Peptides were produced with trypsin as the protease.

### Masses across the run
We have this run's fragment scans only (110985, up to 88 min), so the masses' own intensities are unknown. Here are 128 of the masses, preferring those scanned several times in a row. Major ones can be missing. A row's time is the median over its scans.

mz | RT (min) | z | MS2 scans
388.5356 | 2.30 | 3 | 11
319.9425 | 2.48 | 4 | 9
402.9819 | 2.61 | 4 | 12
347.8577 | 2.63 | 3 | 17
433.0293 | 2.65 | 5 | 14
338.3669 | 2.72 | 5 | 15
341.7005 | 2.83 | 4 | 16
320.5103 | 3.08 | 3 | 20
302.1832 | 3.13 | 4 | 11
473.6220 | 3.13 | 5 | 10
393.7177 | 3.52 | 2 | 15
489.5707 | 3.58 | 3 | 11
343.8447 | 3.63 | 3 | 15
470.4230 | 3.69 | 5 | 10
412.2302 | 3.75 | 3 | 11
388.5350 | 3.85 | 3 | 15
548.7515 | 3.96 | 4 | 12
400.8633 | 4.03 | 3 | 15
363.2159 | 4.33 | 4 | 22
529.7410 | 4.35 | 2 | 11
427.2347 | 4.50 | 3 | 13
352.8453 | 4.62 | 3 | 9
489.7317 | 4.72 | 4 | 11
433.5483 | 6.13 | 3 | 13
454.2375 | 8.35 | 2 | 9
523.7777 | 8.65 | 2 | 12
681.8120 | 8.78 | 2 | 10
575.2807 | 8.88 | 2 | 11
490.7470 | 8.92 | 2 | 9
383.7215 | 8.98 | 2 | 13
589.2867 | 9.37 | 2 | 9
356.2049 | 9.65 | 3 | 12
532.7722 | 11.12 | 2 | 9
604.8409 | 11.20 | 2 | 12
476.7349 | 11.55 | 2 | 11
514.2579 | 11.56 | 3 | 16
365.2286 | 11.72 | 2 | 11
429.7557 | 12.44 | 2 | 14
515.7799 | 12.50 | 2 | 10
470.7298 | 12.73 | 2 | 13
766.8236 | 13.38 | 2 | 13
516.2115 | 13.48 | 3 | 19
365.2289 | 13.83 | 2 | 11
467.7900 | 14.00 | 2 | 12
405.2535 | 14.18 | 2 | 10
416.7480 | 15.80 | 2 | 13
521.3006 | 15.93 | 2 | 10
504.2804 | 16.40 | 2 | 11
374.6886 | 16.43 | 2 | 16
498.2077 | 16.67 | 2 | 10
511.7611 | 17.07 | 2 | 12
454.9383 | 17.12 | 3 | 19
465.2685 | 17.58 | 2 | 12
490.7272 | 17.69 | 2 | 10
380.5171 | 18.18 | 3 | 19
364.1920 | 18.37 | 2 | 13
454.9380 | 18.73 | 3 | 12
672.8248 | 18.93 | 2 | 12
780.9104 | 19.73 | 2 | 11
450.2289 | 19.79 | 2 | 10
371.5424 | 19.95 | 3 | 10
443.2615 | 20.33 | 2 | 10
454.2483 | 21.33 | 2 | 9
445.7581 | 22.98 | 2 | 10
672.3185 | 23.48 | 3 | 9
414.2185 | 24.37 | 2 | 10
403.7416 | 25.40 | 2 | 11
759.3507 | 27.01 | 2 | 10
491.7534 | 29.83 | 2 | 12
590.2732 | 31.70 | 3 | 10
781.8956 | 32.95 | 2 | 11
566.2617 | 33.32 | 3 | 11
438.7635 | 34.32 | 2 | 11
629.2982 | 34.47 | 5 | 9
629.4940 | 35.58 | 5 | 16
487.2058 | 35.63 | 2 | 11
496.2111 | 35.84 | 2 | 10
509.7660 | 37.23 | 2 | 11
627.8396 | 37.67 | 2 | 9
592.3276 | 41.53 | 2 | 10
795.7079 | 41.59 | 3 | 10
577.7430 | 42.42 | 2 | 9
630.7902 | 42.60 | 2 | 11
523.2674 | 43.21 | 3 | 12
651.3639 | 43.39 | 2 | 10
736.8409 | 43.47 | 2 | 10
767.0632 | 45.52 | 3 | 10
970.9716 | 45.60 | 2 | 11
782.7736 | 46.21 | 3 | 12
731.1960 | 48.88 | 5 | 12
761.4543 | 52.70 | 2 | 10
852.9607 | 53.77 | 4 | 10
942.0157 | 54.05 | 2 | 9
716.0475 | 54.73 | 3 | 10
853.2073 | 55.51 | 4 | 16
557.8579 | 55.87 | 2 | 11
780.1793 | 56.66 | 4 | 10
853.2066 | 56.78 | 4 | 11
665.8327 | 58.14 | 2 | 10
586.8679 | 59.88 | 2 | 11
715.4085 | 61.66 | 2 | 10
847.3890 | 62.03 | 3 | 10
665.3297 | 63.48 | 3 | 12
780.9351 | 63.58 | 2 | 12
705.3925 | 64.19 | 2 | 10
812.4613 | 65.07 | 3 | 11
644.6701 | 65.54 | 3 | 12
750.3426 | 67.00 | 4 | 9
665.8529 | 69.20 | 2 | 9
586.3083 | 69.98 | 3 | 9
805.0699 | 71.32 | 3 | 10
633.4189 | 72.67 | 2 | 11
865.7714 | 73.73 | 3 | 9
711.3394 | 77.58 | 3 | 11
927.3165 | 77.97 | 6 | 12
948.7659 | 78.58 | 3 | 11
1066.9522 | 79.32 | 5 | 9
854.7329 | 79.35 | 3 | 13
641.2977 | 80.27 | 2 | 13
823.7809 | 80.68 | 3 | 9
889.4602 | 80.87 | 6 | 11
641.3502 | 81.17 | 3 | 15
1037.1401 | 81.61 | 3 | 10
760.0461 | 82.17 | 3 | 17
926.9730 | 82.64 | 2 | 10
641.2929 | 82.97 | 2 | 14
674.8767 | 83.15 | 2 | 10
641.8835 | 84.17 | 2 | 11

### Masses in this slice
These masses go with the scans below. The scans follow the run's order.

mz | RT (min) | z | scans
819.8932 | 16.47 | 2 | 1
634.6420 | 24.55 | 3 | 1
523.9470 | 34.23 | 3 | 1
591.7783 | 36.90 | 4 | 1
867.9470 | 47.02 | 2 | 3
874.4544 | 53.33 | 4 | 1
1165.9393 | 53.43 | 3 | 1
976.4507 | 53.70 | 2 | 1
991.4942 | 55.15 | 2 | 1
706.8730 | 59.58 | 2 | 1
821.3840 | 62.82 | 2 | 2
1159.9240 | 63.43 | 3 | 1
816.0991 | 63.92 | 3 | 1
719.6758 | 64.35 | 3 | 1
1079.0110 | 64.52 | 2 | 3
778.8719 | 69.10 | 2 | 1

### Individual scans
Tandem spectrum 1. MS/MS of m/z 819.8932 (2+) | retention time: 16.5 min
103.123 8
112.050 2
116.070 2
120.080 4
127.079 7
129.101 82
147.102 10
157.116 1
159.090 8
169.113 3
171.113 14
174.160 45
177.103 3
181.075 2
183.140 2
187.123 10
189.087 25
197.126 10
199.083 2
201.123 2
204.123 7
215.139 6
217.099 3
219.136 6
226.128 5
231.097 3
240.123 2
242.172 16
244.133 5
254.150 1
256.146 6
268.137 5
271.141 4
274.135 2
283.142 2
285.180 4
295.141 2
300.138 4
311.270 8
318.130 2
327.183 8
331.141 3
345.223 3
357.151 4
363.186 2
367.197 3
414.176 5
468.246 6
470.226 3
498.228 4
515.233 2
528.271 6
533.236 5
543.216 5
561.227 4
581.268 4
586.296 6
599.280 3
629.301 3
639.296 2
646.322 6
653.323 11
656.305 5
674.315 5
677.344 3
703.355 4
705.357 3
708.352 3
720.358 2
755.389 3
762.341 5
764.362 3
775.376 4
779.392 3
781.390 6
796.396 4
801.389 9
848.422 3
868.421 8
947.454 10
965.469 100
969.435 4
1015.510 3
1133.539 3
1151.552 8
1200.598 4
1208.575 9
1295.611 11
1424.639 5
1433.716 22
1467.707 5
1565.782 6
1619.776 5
Ions assigned:
367.20 y3
468.25 y4
653.32 y6
781.39 y7
868.42 y8
965.47 y9
1151.55 y10
1208.58 y11
1295.61 y12
1424.64 y13
215.14 b2
674.32 b6
129.10 y1-H2O
764.36 y7-NH3
947.45 y9-H2O
1133.54 y10-H2O
639.30 y12-H2O++
197.13 b2-H2O
470.23 b5-H2O
656.31 b6-H2O
969.44 b9-NH3
646.32 a6
318.13 internal-TES
331.14 internal-SGW
498.23 internal-PSQGQ
599.28 internal-PSQGQT
159.09 immonium W
ID: ITESGWPSQGQTYGK - 99%

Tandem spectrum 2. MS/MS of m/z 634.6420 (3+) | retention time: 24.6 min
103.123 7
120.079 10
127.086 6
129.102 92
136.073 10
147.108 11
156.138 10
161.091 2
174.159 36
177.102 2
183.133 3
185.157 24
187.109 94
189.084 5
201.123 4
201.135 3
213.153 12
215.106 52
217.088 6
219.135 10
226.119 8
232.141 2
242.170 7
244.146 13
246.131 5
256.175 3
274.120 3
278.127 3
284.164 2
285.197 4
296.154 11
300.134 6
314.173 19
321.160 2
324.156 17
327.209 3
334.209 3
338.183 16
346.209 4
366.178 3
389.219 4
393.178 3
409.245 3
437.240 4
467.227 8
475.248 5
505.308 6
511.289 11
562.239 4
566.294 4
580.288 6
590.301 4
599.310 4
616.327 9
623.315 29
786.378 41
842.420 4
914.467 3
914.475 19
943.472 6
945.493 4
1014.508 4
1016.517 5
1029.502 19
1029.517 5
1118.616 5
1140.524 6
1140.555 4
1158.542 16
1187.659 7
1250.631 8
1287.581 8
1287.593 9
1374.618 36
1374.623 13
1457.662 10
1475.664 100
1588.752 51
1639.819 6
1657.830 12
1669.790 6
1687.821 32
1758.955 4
Ions assigned:
338.18 y2
467.23 y3
566.29 y4
623.32 y5
786.38 y6
914.48 y7
1029.50 y8
1158.54 y9
1287.58 y10
1374.62 y11
1475.66 y12
1588.75 y13
1687.82 y14
314.17 b3
321.16 y2-NH3
1140.52 y9-H2O
1457.66 y12-H2O
409.25 b4-H2O
187.11 a2
136.07 immonium Y
ID: DVVITSEEDKYGVEYR - 99%

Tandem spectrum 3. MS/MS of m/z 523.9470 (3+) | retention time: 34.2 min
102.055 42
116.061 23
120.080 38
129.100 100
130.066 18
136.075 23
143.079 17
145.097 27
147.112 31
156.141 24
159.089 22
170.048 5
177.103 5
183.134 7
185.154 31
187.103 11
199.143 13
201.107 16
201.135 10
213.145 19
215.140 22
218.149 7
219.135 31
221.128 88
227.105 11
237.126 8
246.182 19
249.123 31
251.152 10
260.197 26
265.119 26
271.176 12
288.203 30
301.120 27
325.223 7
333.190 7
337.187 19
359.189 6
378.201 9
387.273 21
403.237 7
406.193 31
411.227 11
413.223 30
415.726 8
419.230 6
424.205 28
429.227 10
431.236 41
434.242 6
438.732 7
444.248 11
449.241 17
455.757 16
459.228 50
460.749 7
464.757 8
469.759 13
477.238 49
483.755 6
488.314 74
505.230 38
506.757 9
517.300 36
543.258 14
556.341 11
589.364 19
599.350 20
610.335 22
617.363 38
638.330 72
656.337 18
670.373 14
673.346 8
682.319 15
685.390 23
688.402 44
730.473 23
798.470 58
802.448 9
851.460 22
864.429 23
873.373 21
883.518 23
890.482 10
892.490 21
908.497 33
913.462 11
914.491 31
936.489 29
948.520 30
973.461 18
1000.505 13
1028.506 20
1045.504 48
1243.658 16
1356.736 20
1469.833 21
Ions assigned:
288.20 y2
387.27 y3
488.31 y4
617.36 y5
688.40 y6
914.49 y8
406.19 b3
543.26 b4
656.34 b5
477.24 b8++
271.18 y2-NH3
599.35 y5-H2O
449.24 y8-NH3++
638.33 b5-H2O
864.43 b7-H2O
102.06 a1
215.14 a2
378.20 a3
411.23 internal-IPEA
136.08 immonium Y
ID: ELYHIPEAETVIR - 99%

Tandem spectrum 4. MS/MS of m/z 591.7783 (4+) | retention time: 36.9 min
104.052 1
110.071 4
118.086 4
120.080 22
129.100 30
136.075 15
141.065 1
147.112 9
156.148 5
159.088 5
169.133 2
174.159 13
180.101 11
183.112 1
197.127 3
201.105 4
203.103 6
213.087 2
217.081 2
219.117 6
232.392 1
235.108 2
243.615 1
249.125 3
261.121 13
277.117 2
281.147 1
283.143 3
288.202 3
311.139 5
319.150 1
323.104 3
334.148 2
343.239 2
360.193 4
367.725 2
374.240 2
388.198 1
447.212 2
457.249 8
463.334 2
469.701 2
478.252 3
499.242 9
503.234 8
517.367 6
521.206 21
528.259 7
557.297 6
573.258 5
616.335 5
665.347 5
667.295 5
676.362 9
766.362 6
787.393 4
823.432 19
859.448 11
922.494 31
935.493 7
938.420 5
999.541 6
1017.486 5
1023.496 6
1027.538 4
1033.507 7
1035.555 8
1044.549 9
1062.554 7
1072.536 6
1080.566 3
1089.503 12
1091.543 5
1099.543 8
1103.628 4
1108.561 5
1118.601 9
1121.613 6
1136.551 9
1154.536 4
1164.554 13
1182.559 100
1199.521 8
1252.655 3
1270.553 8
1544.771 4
Ions assigned: nothing assigned
ID: unassigned

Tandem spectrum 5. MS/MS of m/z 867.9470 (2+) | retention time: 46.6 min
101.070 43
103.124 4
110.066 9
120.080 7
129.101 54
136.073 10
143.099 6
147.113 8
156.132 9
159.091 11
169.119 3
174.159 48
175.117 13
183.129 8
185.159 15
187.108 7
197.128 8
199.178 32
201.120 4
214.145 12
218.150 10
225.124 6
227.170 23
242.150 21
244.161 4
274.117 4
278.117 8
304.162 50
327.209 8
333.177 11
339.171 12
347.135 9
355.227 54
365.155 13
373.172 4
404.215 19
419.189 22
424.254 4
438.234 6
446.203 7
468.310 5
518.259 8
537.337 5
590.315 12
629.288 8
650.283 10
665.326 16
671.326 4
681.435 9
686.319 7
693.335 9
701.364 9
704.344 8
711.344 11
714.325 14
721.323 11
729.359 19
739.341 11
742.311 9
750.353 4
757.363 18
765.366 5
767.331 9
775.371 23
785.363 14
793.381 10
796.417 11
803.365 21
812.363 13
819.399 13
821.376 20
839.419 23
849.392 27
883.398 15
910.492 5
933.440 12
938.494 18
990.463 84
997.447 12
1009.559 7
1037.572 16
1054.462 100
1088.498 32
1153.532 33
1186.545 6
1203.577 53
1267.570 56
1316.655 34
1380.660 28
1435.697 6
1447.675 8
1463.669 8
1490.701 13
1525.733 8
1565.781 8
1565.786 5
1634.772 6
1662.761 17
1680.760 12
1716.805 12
Ions assigned:
175.12 y1
304.16 y2
419.19 y3
518.26 y4
665.33 y5
812.36 y6
883.40 y7
997.45 y8
1054.46 y9
1153.53 y10
1267.57 y11
1380.66 y12
681.44 b6
819.40 y7-CH4SO
933.44 y8-CH4SO
990.46 y9-CH4SO
1203.58 y11-CH4SO
1316.66 y12-CH4SO
1490.70 y13-H2O
199.18 a2
101.07 immonium Q
120.08 immonium F
ID: LLQLNVGNAM(+15.99)FVDER - 99%

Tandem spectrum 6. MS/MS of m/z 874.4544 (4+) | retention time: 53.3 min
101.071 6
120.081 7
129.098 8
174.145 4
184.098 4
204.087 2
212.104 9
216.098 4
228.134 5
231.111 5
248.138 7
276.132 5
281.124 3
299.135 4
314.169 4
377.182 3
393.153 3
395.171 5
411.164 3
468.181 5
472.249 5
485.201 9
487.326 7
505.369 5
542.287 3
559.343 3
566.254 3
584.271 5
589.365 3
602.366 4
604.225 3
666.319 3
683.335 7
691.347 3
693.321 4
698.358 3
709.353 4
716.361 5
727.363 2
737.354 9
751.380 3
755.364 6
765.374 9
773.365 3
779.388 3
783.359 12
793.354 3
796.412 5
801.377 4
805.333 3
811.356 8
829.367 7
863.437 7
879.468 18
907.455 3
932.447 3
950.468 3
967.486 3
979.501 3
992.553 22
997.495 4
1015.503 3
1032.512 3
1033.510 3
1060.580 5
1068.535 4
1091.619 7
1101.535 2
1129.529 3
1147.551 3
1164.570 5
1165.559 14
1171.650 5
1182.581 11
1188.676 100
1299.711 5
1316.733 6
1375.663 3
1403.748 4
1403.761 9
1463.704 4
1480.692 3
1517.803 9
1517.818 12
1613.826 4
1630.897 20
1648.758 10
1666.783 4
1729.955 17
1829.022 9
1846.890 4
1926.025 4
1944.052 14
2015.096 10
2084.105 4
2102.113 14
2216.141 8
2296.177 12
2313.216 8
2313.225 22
Ions assigned:
602.37 y5
879.47 y7
992.55 y8
1091.62 y9
1188.68 y10
1316.73 y11
1403.76 y12
1517.80 y13
1630.90 y14
1729.96 y15
1829.02 y16
1944.05 y17
2015.10 y18
2102.11 y19
2216.14 y20
2313.22 y21
276.13 b2
377.18 b3
967.49 b8
1068.54 b9
1182.58 b10
1480.69 b13
1666.78 b15
1171.65 y10-NH3
1299.71 y11-NH3
1926.03 y17-H2O
2084.11 y19-H2O
2296.18 y21-NH3
472.25 b4-H2O
716.36 b6-NH3
863.44 b7-NH3
950.47 b8-NH3
1164.57 b10-H2O
1165.56 b10-NH3
1375.66 b12-H2O
1648.76 b15-H2O
1846.89 b17-H2O
101.07 a1
248.14 a2
212.10 internal-NP
216.10 internal-TN
228.13 internal-LN
281.12 internal-PNS-H2O
299.14 internal-PNS
314.17 internal-DVV
485.20 internal-PNSAD
120.08 immonium F
ID: QFTLKDFSTNPNSADVVLNSQPVLNYDALRK - 99%

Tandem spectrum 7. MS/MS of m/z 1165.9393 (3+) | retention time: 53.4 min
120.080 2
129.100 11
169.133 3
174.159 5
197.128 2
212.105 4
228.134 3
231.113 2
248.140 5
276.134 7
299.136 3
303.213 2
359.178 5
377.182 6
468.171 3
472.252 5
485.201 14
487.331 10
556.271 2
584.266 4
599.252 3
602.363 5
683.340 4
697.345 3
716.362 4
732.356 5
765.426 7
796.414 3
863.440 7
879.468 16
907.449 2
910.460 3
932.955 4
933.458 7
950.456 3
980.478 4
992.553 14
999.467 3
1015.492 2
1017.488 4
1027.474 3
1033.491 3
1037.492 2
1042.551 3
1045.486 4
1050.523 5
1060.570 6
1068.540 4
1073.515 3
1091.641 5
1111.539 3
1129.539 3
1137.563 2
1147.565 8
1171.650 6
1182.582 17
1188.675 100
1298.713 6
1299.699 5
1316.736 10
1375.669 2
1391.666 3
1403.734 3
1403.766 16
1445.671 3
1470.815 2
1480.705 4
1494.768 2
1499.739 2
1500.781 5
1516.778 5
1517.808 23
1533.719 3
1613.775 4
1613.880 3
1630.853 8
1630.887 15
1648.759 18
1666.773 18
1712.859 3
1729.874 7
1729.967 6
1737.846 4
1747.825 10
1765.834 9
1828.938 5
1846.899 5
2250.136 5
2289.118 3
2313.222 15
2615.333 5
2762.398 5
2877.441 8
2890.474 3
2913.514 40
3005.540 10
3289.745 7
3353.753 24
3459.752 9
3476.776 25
Ions assigned:
303.21 y2
487.33 y4
602.36 y5
765.43 y6
879.47 y7
992.55 y8
1188.68 y10
1316.74 y11
1403.77 y12
1517.81 y13
1630.89 y14
1729.97 y15
2313.22 y21
2615.33 y24
2762.40 y25
2877.44 y26
3005.54 y27
276.13 b2
377.18 b3
1068.54 b9
1182.58 b10
697.35 b12++
1480.71 b13
1666.77 b15
1765.83 b16
932.96 b17++
1171.65 y10-NH3
1298.71 y11-H2O
1299.70 y11-NH3
1500.78 y13-NH3
1613.88 y14-NH3
1042.55 y19-H2O++
1494.77 y27-NH3++
472.25 b4-H2O
716.36 b6-NH3
863.44 b7-NH3
950.46 b8-NH3
1050.52 b9-H2O
1375.67 b12-H2O
1533.72 b14-H2O
1648.76 b15-H2O
1747.83 b16-H2O
1846.90 b17-H2O
2289.12 b21-H2O
248.14 a2
1737.85 a16
169.13 internal-PV-CO
197.13 internal-PV
212.11 internal-NP
228.13 internal-LN
299.14 internal-PNS
485.20 internal-PNSAD
584.27 internal-PNSADV
120.08 immonium F
933.46 b17++ iso1
ID: QFTLKDFSTNPNSADVVLNSQPVLNYDALRK picked at isotope +1 - 99%

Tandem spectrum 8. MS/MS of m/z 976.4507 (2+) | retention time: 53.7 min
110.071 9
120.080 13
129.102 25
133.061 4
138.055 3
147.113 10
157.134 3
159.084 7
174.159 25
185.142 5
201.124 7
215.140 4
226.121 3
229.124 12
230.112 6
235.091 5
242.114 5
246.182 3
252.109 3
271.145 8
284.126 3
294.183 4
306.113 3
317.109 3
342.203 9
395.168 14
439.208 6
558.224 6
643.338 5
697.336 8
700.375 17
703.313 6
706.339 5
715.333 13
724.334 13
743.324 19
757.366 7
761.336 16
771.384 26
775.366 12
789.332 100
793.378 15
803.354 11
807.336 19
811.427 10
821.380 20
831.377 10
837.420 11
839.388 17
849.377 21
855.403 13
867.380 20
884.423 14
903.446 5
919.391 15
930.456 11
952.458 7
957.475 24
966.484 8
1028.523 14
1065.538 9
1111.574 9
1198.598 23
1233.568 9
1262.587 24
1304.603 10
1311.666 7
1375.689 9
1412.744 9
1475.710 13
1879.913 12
Ions assigned:
147.11 y1
246.18 y2
643.34 y5
700.38 y6
957.48 y8
1028.52 y9
1262.59 y11
1375.69 y12
317.11 b4
129.10 y1-H2O
1198.60 y11-CH4SO
1311.67 y12-CH4SO
558.22 b7-H2O
120.08 immonium F
ID: DGSGSATLSM(+15.99)AWAGYSFVK picked at isotope +1 - 99%

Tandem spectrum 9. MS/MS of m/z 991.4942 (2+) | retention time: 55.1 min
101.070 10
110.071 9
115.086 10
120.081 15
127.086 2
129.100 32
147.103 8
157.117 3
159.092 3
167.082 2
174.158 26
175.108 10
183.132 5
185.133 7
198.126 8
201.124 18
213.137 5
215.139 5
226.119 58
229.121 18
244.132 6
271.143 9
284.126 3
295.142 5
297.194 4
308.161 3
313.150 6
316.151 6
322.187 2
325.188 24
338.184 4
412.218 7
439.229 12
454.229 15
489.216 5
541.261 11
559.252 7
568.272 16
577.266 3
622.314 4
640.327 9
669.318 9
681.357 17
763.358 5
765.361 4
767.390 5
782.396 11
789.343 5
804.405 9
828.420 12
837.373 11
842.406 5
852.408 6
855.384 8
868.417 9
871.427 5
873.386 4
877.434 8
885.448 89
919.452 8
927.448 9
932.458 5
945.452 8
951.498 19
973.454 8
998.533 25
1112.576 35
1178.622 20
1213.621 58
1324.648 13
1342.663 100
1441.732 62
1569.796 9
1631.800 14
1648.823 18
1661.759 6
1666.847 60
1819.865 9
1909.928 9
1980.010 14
Ions assigned:
338.18 y2
439.23 y3
568.27 y4
681.36 y5
828.42 y6
885.45 y7
998.53 y8
1112.58 y9
1213.62 y10
1342.66 y11
1441.73 y12
1569.80 y13
1666.85 y14
877.43 y15++
229.12 b2
316.15 b3
541.26 b5
640.33 b6
868.42 y7-NH3
1324.65 y11-H2O
1648.82 y14-H2O
622.31 b6-H2O
852.41 b8-H2O
201.12 a2
198.13 internal-PQ-CO
226.12 internal-PQ
295.14 internal-SPQ-H2O
313.15 internal-SPQ
325.19 internal-PQV
412.22 internal-SPQV
454.23 internal-PQVE
669.32 internal-PQVETN
101.07 immonium Q
120.08 immonium F
ID: DLSPQVETNIGFIETYR - 99%

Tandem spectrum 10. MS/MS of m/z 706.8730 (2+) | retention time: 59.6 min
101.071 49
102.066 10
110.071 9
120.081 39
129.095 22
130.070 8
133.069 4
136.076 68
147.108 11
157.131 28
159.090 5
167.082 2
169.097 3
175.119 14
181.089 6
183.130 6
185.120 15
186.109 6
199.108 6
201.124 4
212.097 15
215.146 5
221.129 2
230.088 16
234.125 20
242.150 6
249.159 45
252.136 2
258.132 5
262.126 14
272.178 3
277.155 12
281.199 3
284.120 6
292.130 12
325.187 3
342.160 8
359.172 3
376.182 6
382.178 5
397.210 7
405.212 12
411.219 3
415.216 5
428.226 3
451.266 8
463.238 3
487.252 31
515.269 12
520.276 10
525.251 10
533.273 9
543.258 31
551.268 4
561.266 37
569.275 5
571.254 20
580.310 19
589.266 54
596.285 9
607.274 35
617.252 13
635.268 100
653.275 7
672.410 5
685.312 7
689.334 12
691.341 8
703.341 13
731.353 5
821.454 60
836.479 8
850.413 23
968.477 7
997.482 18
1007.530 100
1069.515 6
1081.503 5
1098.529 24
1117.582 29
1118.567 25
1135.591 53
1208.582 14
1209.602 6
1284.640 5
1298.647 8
Ions assigned:
175.12 y1
451.27 y3
580.31 y4
821.45 y6
1007.53 y7
1135.59 y8
1298.65 y9
277.16 b2
405.21 b3
691.34 y5-NH3
1117.58 y8-H2O
1118.57 y8-NH3
249.16 a2
428.23 internal-QWL
101.07 immonium Q
136.08 immonium Y
159.09 immonium W
ID: LYQWLQEYLR picked at isotope +1 - 99%

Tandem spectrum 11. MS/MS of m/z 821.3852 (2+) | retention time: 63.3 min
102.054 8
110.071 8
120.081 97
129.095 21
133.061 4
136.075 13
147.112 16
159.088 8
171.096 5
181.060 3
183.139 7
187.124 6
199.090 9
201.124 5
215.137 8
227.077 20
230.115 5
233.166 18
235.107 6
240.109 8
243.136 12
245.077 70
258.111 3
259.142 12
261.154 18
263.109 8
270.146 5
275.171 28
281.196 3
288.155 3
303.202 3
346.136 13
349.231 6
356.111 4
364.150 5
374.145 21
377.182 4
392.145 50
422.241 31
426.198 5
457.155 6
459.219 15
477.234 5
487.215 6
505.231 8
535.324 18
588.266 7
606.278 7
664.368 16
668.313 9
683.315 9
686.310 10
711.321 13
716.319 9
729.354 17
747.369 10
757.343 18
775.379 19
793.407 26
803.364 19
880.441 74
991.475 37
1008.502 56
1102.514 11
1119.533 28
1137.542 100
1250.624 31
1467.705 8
Ions assigned:
147.11 y1
275.17 y3
422.24 y4
535.32 y5
664.37 y6
793.41 y7
880.44 y8
1008.50 y9
1137.54 y10
1250.62 y11
245.08 b2
392.15 b3
505.23 b4
201.12 y2-NH3
991.48 y9-NH3
1119.53 y10-H2O
487.22 b4-H2O
102.05 a1
364.15 a3
477.23 a4
215.14 internal-LE-CO
230.12 internal-EQ-CO
243.14 internal-LE
258.11 internal-EQ
120.08 immonium F
ID: EDFLEQSEELFGAK - 99%

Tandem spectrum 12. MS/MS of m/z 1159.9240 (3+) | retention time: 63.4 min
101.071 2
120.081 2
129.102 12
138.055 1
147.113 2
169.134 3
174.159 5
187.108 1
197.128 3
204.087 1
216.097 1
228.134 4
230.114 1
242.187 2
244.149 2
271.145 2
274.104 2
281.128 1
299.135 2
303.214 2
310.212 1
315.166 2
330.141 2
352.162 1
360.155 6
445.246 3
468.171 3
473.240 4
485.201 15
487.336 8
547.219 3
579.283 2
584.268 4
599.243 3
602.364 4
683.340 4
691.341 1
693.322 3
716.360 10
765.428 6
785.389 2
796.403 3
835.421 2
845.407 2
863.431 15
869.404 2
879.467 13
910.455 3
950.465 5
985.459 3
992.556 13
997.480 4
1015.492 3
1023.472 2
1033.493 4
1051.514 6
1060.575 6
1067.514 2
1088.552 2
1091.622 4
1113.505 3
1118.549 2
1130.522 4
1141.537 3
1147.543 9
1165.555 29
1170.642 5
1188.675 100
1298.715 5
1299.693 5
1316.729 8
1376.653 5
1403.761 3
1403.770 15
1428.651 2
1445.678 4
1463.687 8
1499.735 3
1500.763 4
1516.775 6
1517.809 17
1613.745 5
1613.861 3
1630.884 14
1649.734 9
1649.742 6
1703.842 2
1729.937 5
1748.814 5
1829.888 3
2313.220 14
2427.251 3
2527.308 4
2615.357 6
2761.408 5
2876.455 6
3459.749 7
Compared with scan 6, this peptide measures about 17.04 Da lighter. Recurring here: scan 6's y9, y10, y11, y12, y13, y14, y15 and y21. Shifted by that mass: scan 6's b8 to 950.47, b9 to 1051.51, b10 to 1165.56, b15 to 1649.74.
Ions assigned:
147.11 y1
303.21 y2
487.34 y4
602.36 y5
765.43 y6
879.47 y7
992.56 y8
1091.62 y9
1188.68 y10
1316.73 y11
1403.76 y12
1517.81 y13
1630.88 y14
1729.94 y15
2313.22 y21
2427.25 y22
2615.36 y24
360.16 b3
473.24 b4
716.36 b6
863.43 b7
950.47 b8
1051.51 b9
1165.56 b10
1376.65 b12
1463.69 b13
1649.74 b15
1748.81 b16
129.10 y1-H2O
1298.72 y11-H2O
1299.69 y11-NH3
1500.76 y13-NH3
1613.86 y14-NH3
1033.49 b9-H2O
1147.54 b10-H2O
1445.68 b13-H2O
1829.89 b17-H2O
445.25 a4
169.13 internal-PV-CO
197.13 internal-PV
216.10 internal-TN
228.13 internal-LN
242.19 internal-LK
274.10 internal-SAD
299.14 internal-PNS
310.21 internal-PVL
315.17 internal-LNS
330.14 internal-NSQ
485.20 internal-PNSAD
584.27 internal-PNSADV
101.07 immonium Q
120.08 immonium F
ID: (-17.03)-QFTLKDFSTNPNSADVVLNSQPVLNYDALRK - 99%

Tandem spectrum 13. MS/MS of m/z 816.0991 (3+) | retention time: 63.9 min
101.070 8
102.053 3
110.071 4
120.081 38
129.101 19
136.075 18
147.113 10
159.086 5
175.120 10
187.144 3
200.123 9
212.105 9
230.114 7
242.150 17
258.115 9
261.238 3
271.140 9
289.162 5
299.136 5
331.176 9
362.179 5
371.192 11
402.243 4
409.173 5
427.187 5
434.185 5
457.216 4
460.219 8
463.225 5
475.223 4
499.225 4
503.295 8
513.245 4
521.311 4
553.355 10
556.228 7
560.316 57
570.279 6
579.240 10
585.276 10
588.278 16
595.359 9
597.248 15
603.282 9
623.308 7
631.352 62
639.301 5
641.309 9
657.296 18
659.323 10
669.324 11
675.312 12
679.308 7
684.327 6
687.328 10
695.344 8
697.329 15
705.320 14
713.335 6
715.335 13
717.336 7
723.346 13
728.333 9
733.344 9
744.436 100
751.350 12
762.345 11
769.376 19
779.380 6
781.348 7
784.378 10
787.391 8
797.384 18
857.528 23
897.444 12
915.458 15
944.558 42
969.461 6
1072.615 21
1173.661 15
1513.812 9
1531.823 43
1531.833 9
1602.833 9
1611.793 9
Ions assigned:
175.12 y1
289.16 y2
402.24 y3
503.30 y4
560.32 y5
631.35 y6
744.44 y7
857.53 y8
944.56 y9
1072.62 y10
1173.66 y11
1531.82 y15
242.15 b2
371.19 b3
603.28 b5
915.46 b8
1513.81 y15-H2O
585.28 b5-H2O
897.44 b8-H2O
212.11 internal-PGG
230.11 internal-TQ
460.22 internal-PGGFT
475.22 internal-EMTI
588.28 internal-PGGFTQ
101.07 immonium Q
120.08 immonium F
ID: LQEMTIQAPGGFTQSIIAGTLNR - 99%

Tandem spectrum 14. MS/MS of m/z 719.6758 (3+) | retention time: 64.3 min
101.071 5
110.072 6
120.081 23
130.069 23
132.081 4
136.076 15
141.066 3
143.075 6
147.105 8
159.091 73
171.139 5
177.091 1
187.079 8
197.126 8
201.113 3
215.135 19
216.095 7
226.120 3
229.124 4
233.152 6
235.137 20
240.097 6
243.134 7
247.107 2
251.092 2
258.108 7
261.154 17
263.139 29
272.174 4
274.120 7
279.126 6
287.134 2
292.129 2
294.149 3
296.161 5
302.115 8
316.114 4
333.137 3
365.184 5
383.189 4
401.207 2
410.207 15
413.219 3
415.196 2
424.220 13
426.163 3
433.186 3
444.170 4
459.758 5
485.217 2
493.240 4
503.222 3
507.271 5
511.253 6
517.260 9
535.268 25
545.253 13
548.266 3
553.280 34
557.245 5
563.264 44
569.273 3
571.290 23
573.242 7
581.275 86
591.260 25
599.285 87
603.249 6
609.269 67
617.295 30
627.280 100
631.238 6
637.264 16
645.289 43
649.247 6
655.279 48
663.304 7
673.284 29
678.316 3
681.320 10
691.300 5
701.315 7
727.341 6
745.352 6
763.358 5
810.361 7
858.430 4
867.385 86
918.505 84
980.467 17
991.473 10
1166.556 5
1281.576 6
Ions assigned:
261.15 y2
424.22 y3
681.32 y5
810.36 y6
867.39 y7
980.47 y8
1166.56 y9
1281.58 y10
243.13 b2
401.21 b4
763.36 b7
991.47 b9
663.30 y5-H2O
296.16 b3-H2O
383.19 b4-H2O
511.25 b5-H2O
745.35 b7-H2O
858.43 b8-H2O
215.14 a2
287.13 internal-ASQ
316.11 internal-GEE
415.20 internal-IDW
444.17 internal-GEEQ
101.07 immonium Q
120.08 immonium F
136.08 immonium Y
159.09 immonium W
ID: ELASQSFIDWIGEEQYNK - 99%

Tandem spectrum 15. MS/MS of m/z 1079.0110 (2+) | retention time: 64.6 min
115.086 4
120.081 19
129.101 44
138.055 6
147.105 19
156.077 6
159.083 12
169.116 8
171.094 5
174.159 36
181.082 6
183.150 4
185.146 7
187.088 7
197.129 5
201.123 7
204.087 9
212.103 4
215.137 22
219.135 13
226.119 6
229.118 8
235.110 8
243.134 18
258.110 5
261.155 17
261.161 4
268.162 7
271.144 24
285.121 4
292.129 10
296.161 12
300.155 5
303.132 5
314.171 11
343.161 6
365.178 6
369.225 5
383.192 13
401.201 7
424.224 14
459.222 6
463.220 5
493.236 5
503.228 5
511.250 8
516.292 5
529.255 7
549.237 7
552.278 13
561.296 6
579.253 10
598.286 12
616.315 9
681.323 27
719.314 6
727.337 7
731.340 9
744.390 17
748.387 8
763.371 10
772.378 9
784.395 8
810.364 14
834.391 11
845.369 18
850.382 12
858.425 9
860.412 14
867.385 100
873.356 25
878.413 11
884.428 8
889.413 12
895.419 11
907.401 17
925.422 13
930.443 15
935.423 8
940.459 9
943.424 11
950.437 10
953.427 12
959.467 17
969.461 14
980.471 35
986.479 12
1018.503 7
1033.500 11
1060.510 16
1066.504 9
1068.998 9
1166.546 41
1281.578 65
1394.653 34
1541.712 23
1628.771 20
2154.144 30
The same neutral mass as scan 14, in a different charge state and at about the same time. The peaks in common include that scan's y2, y3, y5, y6, y7, y8, y9 and y10.
Ions assigned:
261.16 y2
424.22 y3
552.28 y4
681.32 y5
810.36 y6
867.39 y7
980.47 y8
1166.55 y9
1281.58 y10
1394.65 y11
1541.71 y12
1628.77 y13
243.13 b2
314.17 b3
401.20 b4
529.26 b5
763.37 b7
129.10 y1-H2O
296.16 b3-H2O
383.19 b4-H2O
511.25 b5-H2O
598.29 b6-H2O
858.43 b8-H2O
215.14 a2
201.12 internal-ID-CO
229.12 internal-ID
235.11 internal-SF
258.11 internal-EQ
261.16 internal-FI
285.12 internal-SQS-H2O
292.13 internal-QY
300.16 internal-IGE
303.13 internal-SQS
463.22 internal-SFID
120.08 immonium F
ID: ELASQSFIDWIGEEQYNK - 99%

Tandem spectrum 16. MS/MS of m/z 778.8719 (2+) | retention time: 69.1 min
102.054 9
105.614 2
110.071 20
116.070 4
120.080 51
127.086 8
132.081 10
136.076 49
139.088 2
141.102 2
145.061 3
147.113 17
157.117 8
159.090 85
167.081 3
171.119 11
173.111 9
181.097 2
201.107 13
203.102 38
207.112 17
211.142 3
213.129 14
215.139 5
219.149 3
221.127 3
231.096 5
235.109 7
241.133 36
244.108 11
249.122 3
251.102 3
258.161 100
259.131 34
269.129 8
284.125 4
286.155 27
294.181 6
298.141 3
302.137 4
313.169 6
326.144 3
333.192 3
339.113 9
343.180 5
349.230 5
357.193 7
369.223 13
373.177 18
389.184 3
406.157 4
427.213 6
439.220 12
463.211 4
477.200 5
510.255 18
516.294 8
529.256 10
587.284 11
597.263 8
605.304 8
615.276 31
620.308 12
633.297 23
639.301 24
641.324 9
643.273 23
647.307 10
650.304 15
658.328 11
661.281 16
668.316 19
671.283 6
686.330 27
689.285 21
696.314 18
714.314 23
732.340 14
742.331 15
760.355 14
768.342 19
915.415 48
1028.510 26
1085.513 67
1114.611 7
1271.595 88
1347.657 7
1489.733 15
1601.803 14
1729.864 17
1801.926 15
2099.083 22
Ions assigned:
147.11 y1
439.22 y3
510.26 y4
639.30 y5
768.34 y6
915.42 y7
1028.51 y8
1085.51 y9
1271.60 y10
286.16 b2
529.26 b4
259.13 y2-NH3
258.16 a2
207.11 internal-AY-CO
235.11 internal-AY
244.11 internal-WG
343.18 internal-VWG
357.19 internal-WGL
477.20 internal-FEEA
102.05 immonium E
120.08 immonium F
136.08 immonium Y
159.09 immonium W
ID: WVWGLFEEAYEK - 99%

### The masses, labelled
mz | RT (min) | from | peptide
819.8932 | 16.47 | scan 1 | ITESGWPSQGQTYGK
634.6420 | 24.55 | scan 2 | DVVITSEEDKYGVEYR
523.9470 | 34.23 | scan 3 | ELYHIPEAETVIR
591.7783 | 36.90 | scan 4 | unassigned
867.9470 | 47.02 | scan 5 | LLQLNVGNAM(+15.99)FVDER
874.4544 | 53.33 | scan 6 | QFTLKDFSTNPNSADVVLNSQPVLNYDALRK
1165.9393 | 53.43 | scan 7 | QFTLKDFSTNPNSADVVLNSQPVLNYDALRK picked at isotope +1
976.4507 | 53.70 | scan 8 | DGSGSATLSM(+15.99)AWAGYSFVK picked at isotope +1
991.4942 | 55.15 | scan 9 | DLSPQVETNIGFIETYR
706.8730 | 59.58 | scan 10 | LYQWLQEYLR picked at isotope +1
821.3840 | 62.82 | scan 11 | EDFLEQSEELFGAK
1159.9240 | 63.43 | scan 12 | (-17.03)-QFTLKDFSTNPNSADVVLNSQPVLNYDALRK
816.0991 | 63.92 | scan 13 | LQEMTIQAPGGFTQSIIAGTLNR
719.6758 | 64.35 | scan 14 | ELASQSFIDWIGEEQYNK
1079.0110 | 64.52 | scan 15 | ELASQSFIDWIGEEQYNK
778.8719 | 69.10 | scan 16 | WVWGLFEEAYEK